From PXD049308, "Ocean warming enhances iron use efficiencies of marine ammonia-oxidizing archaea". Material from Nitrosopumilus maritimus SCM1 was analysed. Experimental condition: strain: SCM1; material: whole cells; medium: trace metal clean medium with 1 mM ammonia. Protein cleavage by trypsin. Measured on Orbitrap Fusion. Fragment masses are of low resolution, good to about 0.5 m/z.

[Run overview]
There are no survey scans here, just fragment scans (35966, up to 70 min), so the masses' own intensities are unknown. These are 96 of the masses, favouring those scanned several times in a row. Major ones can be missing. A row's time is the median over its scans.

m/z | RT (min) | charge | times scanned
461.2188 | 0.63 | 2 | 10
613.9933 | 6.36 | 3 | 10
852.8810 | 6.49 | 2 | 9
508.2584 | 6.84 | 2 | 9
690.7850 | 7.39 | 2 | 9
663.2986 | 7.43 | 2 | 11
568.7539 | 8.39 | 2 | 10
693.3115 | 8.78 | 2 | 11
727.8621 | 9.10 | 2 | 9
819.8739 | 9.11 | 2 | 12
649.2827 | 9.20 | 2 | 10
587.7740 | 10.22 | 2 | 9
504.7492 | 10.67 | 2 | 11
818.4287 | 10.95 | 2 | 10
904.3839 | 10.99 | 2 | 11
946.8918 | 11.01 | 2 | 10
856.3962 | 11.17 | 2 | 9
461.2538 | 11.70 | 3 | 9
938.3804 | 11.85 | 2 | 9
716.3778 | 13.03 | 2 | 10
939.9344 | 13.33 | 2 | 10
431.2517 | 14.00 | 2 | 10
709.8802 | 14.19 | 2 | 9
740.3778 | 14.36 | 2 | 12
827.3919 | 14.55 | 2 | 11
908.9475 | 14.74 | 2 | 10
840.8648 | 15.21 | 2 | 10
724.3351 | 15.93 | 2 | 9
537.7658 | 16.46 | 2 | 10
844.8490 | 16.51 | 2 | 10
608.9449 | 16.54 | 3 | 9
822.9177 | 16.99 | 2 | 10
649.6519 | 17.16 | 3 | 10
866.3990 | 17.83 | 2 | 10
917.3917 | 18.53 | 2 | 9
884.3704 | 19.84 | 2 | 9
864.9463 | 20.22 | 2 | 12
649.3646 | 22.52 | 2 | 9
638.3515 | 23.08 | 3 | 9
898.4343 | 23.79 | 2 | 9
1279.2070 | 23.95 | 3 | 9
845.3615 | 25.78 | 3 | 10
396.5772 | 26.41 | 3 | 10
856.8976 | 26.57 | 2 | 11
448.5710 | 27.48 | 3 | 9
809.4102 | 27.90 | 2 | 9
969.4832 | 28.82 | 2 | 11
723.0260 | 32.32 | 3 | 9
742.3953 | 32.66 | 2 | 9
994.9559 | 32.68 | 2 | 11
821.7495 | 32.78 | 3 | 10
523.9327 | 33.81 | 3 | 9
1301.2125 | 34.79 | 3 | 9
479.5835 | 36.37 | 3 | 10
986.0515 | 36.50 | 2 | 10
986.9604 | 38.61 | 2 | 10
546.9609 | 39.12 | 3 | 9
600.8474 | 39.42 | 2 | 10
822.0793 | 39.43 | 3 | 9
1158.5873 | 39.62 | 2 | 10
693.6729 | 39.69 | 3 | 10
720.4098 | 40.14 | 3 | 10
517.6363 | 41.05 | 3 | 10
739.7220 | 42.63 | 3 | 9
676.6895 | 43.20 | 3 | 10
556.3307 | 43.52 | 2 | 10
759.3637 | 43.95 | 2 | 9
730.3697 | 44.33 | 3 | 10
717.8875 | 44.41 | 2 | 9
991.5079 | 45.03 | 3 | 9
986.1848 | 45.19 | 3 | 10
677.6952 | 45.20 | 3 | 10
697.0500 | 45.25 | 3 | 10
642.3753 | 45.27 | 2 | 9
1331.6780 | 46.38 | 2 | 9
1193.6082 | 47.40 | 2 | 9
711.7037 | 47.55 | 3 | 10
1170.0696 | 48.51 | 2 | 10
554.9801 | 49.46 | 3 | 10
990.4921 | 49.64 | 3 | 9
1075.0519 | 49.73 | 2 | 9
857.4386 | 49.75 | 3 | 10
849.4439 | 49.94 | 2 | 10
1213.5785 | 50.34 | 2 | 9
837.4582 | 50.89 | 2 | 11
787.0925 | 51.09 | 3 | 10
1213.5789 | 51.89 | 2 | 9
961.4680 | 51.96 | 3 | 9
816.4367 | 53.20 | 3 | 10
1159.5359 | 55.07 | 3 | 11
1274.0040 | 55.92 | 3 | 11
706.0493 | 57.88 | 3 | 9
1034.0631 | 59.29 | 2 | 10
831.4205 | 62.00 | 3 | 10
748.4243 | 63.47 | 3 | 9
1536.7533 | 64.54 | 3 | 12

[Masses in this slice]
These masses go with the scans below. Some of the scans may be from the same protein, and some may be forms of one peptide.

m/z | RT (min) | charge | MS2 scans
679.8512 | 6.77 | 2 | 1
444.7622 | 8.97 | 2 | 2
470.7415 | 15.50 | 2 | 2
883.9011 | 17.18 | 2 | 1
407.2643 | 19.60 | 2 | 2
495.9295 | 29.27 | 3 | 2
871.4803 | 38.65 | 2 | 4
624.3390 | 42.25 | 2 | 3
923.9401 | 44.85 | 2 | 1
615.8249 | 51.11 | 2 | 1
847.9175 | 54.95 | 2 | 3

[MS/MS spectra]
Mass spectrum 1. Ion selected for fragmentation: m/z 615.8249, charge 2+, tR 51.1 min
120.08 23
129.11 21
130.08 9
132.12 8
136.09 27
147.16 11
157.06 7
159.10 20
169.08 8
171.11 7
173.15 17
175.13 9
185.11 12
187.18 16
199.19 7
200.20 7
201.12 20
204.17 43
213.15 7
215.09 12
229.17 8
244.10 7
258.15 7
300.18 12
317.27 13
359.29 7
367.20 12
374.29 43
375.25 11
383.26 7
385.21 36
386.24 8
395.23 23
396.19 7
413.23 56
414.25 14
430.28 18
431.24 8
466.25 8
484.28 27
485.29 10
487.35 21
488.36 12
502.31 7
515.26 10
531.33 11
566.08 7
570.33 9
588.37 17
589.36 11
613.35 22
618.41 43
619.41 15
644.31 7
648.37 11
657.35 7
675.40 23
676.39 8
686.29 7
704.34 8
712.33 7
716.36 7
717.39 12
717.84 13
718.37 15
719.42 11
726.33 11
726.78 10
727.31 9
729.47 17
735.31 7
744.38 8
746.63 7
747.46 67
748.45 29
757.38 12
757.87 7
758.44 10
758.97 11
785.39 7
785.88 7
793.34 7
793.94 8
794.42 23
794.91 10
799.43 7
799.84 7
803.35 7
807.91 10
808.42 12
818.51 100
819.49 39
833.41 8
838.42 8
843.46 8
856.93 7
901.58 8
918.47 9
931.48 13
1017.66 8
Top hit: (pyro)-QTSLAEMLGLGK
Match confidence: 99%
Runners-up: -
Protein: DUF83 domain-containing protein (Nmar_1701, A9A2S0)
What each peak is:
  147.16 y1
  204.17 y2
  317.27 y3
  374.29 y4
  487.35 y5
  618.41 y6
  747.46 y7
  818.51 y8
  931.48 y9
  213.15 b2
  300.18 b3
  413.23 b4
  484.28 b5
  613.35 b6
  744.38 b7
  129.11 y1-H2O
  187.18 y2-NH3
  729.47 y7-H2O
  395.23 b4-H2O
  466.25 b5-H2O
  726.33 b7-H2O
  185.11 a2
  385.21 a4
  716.36 a7
  375.25 y4 iso1
  414.25 b4 iso1
  485.29 b5 iso1
  619.41 y6 iso1
  748.45 y7 iso1
  819.49 y8 iso1

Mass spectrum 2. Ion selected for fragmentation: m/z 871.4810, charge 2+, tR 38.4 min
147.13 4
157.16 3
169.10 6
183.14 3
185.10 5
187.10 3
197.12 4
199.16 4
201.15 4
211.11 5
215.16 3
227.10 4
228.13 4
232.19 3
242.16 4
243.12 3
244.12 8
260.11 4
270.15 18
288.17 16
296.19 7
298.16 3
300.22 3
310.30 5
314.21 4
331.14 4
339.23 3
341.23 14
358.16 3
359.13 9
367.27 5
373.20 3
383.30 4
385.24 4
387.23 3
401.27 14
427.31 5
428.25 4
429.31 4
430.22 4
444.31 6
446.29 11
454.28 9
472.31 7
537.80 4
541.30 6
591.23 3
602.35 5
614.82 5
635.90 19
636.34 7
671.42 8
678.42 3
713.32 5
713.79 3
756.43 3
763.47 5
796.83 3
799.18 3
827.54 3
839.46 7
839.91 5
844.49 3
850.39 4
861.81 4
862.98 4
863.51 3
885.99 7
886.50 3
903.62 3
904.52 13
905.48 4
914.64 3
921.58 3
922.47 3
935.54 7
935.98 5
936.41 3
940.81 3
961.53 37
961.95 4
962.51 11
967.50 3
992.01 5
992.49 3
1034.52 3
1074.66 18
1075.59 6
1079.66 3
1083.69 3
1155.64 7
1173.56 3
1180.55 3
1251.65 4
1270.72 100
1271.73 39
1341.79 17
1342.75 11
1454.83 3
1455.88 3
Top hit: SSIIAPVIGPEGEFIGR
Match confidence: 99%
Runners-up: -
Protein: Nitrilase/cyanide hydratase and apolipoprotein N-acyltransferase (Nmar_0650, A9A3B7)
What each peak is:
  232.19 y2
  678.42 y6
  904.52 y8
  961.53 y9
  1074.66 y10
  1270.72 y12
  635.90 y12++
  1341.79 y13
  671.42 y13++
  1454.83 y14
  288.17 b3
  401.27 b4
  472.31 b5
  935.54 b10
  215.16 y2-NH3
  886.50 y8-H2O
  1155.64 y11-H2O
  270.15 b3-H2O
  383.30 b4-H2O
  454.28 b5-H2O
  763.47 b8-H2O
  147.13 a2
  260.11 a3
  373.20 a4
  444.31 a5
  541.30 a6
  905.48 y8 iso1
  1075.59 y10 iso1
  1271.73 y12 iso1
  1342.75 y13 iso1
  1455.88 y14 iso1

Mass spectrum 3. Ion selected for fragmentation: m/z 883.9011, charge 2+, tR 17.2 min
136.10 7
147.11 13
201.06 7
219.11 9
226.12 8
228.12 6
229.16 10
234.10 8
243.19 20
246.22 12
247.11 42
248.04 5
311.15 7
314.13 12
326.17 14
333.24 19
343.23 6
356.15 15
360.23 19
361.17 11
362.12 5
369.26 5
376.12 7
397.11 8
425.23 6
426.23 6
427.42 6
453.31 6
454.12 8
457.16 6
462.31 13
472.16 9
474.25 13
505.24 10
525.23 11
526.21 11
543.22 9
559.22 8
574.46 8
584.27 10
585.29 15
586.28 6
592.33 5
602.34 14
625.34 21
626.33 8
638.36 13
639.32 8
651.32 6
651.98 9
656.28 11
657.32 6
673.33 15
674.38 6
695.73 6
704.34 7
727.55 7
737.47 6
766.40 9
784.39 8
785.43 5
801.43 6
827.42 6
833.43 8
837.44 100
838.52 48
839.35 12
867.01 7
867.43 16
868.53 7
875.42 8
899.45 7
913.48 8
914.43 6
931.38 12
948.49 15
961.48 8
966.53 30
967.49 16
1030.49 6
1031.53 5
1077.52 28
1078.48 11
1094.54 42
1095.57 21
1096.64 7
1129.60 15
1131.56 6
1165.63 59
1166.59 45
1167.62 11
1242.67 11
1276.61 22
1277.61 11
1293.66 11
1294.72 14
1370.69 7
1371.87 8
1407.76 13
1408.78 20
Top hit: MDINQAQEPDYESVK
Match confidence: 99%
Runners-up: -
Protein: BFN domain-containing protein (Nmar_0765, A9A5F0)
What each peak is:
  147.11 y1
  246.22 y2
  333.24 y3
  462.31 y4
  625.34 y5
  837.44 y7
  966.53 y8
  1094.54 y9
  1165.63 y10
  1293.66 y11
  1407.76 y12
  704.34 y12++
  247.11 b2
  360.23 b3
  474.25 b4
  602.34 b5
  673.33 b6
  801.43 b7
  228.12 y2-H2O
  948.49 y8-H2O
  1077.52 y9-NH3
  1276.61 y11-NH3
  457.16 b4-NH3
  584.27 b5-H2O
  585.29 b5-NH3
  656.28 b6-NH3
  784.39 b7-NH3
  913.48 b8-NH3
  219.11 a2
  229.16 y2-NH3 or b2-H2O
  136.10 imm. Y
  586.28 b5-NH3 iso1
  626.33 y5 iso1
  674.38 b6 iso1
  838.52 y7 iso1
  914.43 b8-NH3 iso1
  967.49 y8 iso1
  1078.48 y9-NH3 iso1
  1095.57 y9 iso1
  1166.59 y10 iso1
  1277.61 y11-NH3 iso1

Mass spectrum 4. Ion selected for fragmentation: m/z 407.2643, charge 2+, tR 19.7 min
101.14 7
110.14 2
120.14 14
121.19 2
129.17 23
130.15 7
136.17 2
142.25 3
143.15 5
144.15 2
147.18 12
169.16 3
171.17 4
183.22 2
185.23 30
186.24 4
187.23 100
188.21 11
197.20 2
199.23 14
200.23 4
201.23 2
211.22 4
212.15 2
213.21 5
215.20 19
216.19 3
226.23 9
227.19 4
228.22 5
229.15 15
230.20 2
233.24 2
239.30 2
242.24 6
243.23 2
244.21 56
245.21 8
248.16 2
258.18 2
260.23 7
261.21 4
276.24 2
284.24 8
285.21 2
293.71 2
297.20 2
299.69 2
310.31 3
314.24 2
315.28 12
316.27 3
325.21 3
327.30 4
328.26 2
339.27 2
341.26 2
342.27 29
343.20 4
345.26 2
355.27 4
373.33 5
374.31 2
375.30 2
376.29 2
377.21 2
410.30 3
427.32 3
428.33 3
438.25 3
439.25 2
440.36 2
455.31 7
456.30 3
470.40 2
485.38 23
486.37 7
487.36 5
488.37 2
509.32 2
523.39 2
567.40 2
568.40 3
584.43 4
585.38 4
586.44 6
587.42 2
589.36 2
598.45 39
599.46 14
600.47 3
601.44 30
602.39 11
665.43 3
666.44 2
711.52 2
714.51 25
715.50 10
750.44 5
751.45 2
Top hit: VLNNLLK
Match confidence: 99%
Runners-up: -
Protein: DUF83 domain-containing protein (Nmar_1701, A9A2S0)
What each peak is:
  147.18 y1
  260.23 y2
  373.33 y3
  244.21 y4++
  601.44 y5
  714.51 y6
  213.21 b2
  327.30 b3
  129.17 y1-H2O
  242.24 y2-H2O
  355.27 y3-H2O
  584.43 y5-NH3
  310.31 b3-NH3
  185.23 a2
  602.39 y5 iso1
  715.50 y6 iso1

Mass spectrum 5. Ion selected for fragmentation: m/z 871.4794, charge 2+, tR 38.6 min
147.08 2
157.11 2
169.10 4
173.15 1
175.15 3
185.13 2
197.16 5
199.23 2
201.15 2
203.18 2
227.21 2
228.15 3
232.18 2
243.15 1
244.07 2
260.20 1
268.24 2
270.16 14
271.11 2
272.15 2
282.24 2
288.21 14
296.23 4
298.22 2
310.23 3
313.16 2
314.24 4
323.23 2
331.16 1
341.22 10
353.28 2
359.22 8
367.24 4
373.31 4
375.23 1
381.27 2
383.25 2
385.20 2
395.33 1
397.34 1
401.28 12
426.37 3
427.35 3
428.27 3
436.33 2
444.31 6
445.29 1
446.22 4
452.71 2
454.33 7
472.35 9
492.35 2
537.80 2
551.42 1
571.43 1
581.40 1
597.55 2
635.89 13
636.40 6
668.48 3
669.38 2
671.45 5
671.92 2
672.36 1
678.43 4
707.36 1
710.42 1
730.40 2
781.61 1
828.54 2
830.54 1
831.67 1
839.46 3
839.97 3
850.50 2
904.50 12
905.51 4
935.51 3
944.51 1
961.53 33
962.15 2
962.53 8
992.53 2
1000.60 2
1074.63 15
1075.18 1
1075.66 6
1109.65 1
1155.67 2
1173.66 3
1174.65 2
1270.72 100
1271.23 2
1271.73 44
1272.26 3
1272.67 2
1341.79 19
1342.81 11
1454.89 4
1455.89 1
Same precursor as scan 2 and at about the same time. The peaks in common include scan 2's y8, y9, y10, y12, y12++, y13, y13++ and y14.
Top hit: SSIIAPVIGPEGEFIGR
Match confidence: 99%
Runners-up: -
Protein: Nitrilase/cyanide hydratase and apolipoprotein N-acyltransferase (Nmar_0650, A9A3B7)
What each peak is:
  232.18 y2
  492.35 y4
  678.43 y6
  904.50 y8
  961.53 y9
  1074.63 y10
  1173.66 y11
  1270.72 y12
  635.89 y12++
  1341.79 y13
  671.45 y13++
  1454.89 y14
  288.21 b3
  401.28 b4
  472.35 b5
  668.48 b7
  935.51 b10
  270.16 b3-H2O
  383.25 b4-H2O
  454.33 b5-H2O
  373.31 a4
  444.31 a5
  905.51 y8 iso1
  1174.65 y11 iso1
  1342.81 y13 iso1
  1455.89 y14 iso1

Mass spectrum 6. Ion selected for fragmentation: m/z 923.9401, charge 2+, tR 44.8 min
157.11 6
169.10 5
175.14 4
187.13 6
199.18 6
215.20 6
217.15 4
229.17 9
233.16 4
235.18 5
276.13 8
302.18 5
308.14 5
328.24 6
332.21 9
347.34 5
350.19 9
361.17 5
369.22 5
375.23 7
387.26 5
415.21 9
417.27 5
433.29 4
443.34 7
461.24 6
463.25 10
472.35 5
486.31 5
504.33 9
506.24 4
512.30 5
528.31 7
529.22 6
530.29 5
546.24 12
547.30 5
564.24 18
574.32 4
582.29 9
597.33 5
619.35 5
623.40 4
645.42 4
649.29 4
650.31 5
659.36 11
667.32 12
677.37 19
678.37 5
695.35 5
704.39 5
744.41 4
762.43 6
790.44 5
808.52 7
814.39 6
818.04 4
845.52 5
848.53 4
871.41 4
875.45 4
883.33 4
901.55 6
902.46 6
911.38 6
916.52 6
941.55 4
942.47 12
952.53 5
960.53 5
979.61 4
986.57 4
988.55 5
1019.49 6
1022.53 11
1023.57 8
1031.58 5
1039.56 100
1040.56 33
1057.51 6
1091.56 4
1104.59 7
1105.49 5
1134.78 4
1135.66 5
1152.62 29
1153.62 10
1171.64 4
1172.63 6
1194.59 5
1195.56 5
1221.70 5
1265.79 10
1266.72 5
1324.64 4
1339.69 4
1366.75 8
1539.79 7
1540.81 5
Top hit: DFSMTIIPGAFYENNK
Match confidence: 99%
Runners-up: -
Protein: Nitrilase/cyanide hydratase and apolipoprotein N-acyltransferase (Nmar_0650, A9A3B7)
What each peak is:
  375.23 y3
  504.33 y4
  667.32 y5
  814.39 y6
  942.47 y8
  1039.56 y9
  1152.62 y10
  1265.79 y11
  1366.75 y12
  350.19 b3
  582.29 b5
  695.35 b6
  808.52 b7
  486.31 y4-H2O
  649.29 y5-H2O
  650.31 y5-NH3
  1022.53 y9-NH3
  1135.66 y10-NH3
  332.21 b3-H2O
  463.25 b4-H2O
  564.24 b5-H2O
  677.37 b6-H2O
  790.44 b7-H2O
  235.18 a2
  1023.57 y9-NH3 iso1
  1040.56 y9 iso1
  1153.62 y10 iso1
  1266.72 y11 iso1

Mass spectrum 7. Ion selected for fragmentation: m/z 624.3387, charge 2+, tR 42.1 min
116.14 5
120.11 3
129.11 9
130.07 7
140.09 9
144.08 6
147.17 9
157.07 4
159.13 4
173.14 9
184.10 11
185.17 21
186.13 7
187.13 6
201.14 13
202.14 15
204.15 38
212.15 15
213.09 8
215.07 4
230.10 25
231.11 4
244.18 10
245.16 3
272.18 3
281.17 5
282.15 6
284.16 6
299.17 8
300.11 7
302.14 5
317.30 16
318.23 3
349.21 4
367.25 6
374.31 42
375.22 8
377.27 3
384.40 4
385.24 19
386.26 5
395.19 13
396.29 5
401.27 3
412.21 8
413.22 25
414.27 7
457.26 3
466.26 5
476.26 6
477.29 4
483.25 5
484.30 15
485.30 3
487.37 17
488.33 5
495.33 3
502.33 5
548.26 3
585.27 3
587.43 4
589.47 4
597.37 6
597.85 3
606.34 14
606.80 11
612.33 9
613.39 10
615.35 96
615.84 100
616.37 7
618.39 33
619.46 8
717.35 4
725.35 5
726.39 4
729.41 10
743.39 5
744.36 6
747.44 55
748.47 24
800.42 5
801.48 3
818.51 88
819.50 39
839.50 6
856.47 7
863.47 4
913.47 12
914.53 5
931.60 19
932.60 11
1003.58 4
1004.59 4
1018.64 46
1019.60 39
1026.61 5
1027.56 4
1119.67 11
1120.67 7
Relative to scan 1, the neutral mass is about 17.03 Da heavier. The peaks in common include that scan's y1, y2, y4, y5, y6, y7, y8 and y9. Moved by the same mass: scan 1's b2 to 230.10.
Top hit: QTSLAEMLGLGK
Match confidence: 99%
Runners-up: -
Protein: DUF83 domain-containing protein (Nmar_1701, A9A2S0)
What each peak is:
  147.17 y1
  204.15 y2
  374.31 y4
  487.37 y5
  618.39 y6
  747.44 y7
  818.51 y8
  931.60 y9
  1018.64 y10
  1119.67 y11
  230.10 b2
  129.11 y1-H2O
  729.41 y7-H2O
  800.42 y8-H2O
  212.15 b2-H2O
  299.17 b3-H2O
  412.21 b4-H2O
  413.22 b4-NH3
  483.25 b5-H2O
  484.30 b5-NH3
  612.33 b6-H2O
  613.39 b6-NH3
  743.39 b7-H2O
  744.36 b7-NH3
  856.47 b8-H2O
  913.47 b9-H2O
  1026.61 b10-H2O
  202.14 a2
  317.30 y3 or b3
  615.35 p-H2O++
  375.22 y4 iso1
  414.27 b4-NH3 iso1
  485.30 b5-NH3 iso1
  488.33 y5 iso1
  619.46 y6 iso1
  748.47 y7 iso1
  819.50 y8 iso1
  932.60 y9 iso1
  1120.67 y11 iso1

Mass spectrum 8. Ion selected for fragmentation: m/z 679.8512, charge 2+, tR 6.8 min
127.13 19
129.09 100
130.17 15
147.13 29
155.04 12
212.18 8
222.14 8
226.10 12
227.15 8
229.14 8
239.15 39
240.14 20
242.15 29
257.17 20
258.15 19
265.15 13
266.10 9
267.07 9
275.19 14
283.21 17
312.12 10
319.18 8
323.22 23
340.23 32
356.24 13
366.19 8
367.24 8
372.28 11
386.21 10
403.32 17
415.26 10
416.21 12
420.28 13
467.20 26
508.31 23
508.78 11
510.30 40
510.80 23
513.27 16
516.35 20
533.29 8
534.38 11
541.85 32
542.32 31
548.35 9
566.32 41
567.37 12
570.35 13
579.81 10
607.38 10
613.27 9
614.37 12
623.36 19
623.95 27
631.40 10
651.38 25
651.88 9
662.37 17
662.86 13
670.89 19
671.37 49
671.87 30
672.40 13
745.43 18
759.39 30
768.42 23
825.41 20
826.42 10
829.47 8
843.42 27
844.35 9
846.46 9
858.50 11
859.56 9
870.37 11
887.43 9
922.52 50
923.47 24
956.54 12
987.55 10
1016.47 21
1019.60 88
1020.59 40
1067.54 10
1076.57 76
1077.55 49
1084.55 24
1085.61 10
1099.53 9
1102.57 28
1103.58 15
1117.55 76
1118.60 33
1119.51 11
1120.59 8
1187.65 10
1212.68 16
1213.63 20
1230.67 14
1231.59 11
Top hit: KQDELNDIQQK
Match confidence: 99%
Runners-up: -
Protein: DNA repair protein (Nmar_0577, A9A260)
What each peak is:
  147.13 y1
  275.19 y2
  403.32 y3
  516.35 y4
  631.40 y5
  745.43 y6
  858.50 y7
  987.55 y8
  1102.57 y9
  1230.67 y10
  257.17 b2
  372.28 b3
  614.37 b5
  843.42 b7
  956.54 b8
  1084.55 b9
  1212.68 b10
  129.09 y1-H2O
  386.21 y3-NH3
  239.15 b2-H2O
  825.41 b7-H2O
  1067.54 b9-NH3
  229.14 a2
  670.89 p-H2O++
  844.35 b7 iso1
  1085.61 b9 iso1
  1103.58 y9 iso1
  1231.59 y10 iso1

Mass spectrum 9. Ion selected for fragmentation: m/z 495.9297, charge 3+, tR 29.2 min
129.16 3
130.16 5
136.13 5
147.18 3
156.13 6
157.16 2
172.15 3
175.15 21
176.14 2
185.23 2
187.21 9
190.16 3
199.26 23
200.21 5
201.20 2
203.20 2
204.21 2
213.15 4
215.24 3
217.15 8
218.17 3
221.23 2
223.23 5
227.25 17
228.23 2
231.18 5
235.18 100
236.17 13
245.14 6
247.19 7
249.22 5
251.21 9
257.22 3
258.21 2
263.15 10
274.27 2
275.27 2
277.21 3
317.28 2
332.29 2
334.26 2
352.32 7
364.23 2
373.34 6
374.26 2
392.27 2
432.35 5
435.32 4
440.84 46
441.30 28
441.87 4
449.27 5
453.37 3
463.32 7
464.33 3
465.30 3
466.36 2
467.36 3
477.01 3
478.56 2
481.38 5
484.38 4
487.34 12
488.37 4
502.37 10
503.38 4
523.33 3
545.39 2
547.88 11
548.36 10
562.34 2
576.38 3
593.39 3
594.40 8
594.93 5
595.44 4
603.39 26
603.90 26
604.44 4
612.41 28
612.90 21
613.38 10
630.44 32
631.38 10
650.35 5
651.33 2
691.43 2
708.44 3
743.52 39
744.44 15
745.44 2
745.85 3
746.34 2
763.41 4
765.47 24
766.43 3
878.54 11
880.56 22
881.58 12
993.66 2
Top hit: DFETIHLQEVVR
Match confidence: 99%
Runners-up: -
Protein: DUF83 domain-containing protein (Nmar_1701, A9A2S0)
What each peak is:
  175.15 y1
  274.27 y2
  373.34 y3
  187.21 y3++
  502.37 y4
  630.44 y5
  743.52 y6
  880.56 y7
  440.84 y7++
  993.66 y8
  547.88 y9++
  263.15 b2
  392.27 b3
  603.39 y10-H2O++
  245.14 b2-H2O
  235.18 a2
  364.23 a3
  612.41 y10++ or y5-H2O
  503.38 y4 iso1
  631.38 y5 iso1
  744.44 y6 iso1
  881.58 y7 iso1

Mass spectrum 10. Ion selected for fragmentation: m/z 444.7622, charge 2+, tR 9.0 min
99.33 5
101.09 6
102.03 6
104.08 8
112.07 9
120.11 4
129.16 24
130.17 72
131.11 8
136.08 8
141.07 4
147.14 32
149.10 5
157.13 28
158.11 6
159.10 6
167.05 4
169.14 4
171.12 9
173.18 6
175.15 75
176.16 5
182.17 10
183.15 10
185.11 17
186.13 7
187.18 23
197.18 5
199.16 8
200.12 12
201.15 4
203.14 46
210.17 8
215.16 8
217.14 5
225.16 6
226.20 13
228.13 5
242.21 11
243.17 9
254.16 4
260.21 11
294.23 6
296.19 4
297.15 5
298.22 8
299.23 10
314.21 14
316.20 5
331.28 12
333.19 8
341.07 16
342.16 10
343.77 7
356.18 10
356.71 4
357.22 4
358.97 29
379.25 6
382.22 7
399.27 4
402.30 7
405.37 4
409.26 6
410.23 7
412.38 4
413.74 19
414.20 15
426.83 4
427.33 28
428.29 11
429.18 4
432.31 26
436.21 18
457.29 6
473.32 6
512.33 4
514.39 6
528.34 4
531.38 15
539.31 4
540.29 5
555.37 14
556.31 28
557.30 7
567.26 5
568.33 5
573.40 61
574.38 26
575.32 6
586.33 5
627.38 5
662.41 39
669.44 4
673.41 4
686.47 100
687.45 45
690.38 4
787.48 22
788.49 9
Top hit: TTIQNAIK
Match confidence: 99%
Runners-up: -
Protein: DUF83 domain-containing protein (Nmar_1701, A9A2S0)
What each peak is:
  147.14 y1
  260.21 y2
  331.28 y3
  573.40 y5
  686.47 y6
  787.48 y7
  203.14 b2
  316.20 b3
  129.16 y1-H2O
  130.17 y1-NH3
  242.21 y2-H2O
  314.21 y3-NH3
  556.31 y5-NH3
  669.44 y6-NH3
  185.11 b2-H2O
  298.22 b3-H2O
  540.29 b5-H2O
  175.15 a2
  427.33 b4-NH3 or y4-H2O
  557.30 y5-NH3 iso1
  574.38 y5 iso1
  687.45 y6 iso1
  788.49 y7 iso1

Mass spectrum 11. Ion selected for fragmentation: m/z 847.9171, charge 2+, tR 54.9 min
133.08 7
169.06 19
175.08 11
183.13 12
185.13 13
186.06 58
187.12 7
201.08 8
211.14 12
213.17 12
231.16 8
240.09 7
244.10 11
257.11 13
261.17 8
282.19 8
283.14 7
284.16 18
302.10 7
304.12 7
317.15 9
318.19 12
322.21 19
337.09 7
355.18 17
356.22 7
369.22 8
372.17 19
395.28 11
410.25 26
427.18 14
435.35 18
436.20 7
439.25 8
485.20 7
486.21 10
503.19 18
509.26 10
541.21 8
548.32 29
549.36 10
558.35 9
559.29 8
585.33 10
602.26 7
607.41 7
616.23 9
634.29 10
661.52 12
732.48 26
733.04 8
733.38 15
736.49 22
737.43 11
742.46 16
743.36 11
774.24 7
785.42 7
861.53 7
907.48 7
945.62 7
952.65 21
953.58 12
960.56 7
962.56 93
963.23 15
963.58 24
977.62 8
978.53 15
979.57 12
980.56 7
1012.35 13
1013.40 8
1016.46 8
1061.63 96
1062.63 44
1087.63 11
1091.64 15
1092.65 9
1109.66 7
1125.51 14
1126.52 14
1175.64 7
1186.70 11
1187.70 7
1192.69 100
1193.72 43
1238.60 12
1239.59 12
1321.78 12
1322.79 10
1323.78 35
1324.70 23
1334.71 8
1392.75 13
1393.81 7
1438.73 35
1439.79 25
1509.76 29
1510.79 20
Top hit: GQADMMVDDAILLFR
Match confidence: 99%
Runners-up: -
Protein: DUF83 domain-containing protein (Nmar_1701, A9A2S0)
What each peak is:
  175.08 y1
  322.21 y2
  435.35 y3
  548.32 y4
  661.52 y5
  732.48 y6
  962.56 y8
  1061.63 y9
  1192.69 y10
  1323.78 y11
  1438.73 y12
  1509.76 y13
  186.06 b2
  257.11 b3
  372.17 b4
  503.19 b5
  634.29 b6
  963.23 b9
  304.12 y2-H2O
  945.62 y8-NH3
  1175.64 y10-NH3
  169.06 b2-NH3
  240.09 b3-NH3
  355.18 b4-NH3
  485.20 b5-H2O
  486.21 b5-NH3
  616.23 b6-H2O
  1016.46 b10-H2O
  436.20 y3 iso1
  549.36 y4 iso1
  1062.63 y9 iso1
  1193.72 y10 iso1
  1324.70 y11 iso1
  1439.79 y12 iso1
  1510.79 y13 iso1

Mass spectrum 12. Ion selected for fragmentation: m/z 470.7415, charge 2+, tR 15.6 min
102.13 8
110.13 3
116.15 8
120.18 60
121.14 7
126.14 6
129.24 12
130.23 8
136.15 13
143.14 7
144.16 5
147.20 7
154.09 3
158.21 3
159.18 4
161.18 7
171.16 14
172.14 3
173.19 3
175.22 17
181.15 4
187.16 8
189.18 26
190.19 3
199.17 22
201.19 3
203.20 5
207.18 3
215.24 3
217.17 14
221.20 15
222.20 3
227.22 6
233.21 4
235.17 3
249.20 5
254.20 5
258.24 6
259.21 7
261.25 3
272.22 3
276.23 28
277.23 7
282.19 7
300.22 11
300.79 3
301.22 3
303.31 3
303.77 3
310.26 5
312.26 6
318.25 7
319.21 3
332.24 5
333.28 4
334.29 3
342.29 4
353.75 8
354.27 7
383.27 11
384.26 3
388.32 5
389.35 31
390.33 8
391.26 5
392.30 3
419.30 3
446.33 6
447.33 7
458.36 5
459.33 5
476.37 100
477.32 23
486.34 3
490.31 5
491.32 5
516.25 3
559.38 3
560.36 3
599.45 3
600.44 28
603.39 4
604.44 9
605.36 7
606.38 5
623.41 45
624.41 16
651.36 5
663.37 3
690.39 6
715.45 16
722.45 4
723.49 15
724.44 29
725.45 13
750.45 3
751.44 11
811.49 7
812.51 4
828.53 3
Top hit: ESTFSLTR
Match confidence: 99%
Runners-up: -
Protein: DUF83 domain-containing protein (Nmar_1701, A9A2S0)
What each peak is:
  175.22 y1
  276.23 y2
  389.35 y3
  476.37 y4
  623.41 y5
  724.44 y6
  811.49 y7
  217.17 b2
  318.25 b3
  158.21 y1-NH3
  258.24 y2-H2O
  259.21 y2-NH3
  458.36 y4-H2O
  353.75 y6-H2O++
  199.17 b2-H2O
  300.22 b3-H2O
  447.33 b4-H2O
  102.13 a1
  189.18 a2
  120.18 imm. F
  390.33 y3 iso1
  477.32 y4 iso1
  624.41 y5 iso1
  725.45 y6 iso1
  812.51 y7 iso1

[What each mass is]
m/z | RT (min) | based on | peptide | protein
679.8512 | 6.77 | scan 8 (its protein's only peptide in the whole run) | KQDELNDIQQK | DNA repair protein (A9A260) (rests on one peptide)
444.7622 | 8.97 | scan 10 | TTIQNAIK | DUF83 domain-containing protein (A9A2S0)
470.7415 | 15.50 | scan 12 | ESTFSLTR | DUF83 domain-containing protein (A9A2S0)
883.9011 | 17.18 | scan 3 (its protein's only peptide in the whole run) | MDINQAQEPDYESVK | BFN domain-containing protein (A9A5F0) (rests on one peptide)
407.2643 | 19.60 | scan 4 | VLNNLLK | DUF83 domain-containing protein (A9A2S0)
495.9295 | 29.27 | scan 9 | DFETIHLQEVVR | DUF83 domain-containing protein (A9A2S0)
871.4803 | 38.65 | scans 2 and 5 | SSIIAPVIGPEGEFIGR | Nitrilase/cyanide hydratase and apolipoprotein N-acyltransferase (A9A3B7)
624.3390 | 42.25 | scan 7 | QTSLAEMLGLGK | DUF83 domain-containing protein (A9A2S0)
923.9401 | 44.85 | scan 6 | DFSMTIIPGAFYENNK | Nitrilase/cyanide hydratase and apolipoprotein N-acyltransferase (A9A3B7)
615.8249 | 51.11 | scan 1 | (pyro)-QTSLAEMLGLGK | DUF83 domain-containing protein (A9A2S0)
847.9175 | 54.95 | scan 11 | GQADMMVDDAILLFR | DUF83 domain-containing protein (A9A2S0)

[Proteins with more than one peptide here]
- Scans 1, 4, 7, 9, 10, 11 and 12: 6 peptides of DUF83 domain-containing protein (Nmar_1701, A9A2S0). These scans cover residues 9-16, 30-41, 90-104, 144-151, 165-171 and 202-213 of its 215 residues.
- Scans 2, 5 and 6: 2 peptides of Nitrilase/cyanide hydratase and apolipoprotein N-acyltransferase (Nmar_0650, A9A3B7). These scans cover residues 65-80 and 83-99 of its 245 residues.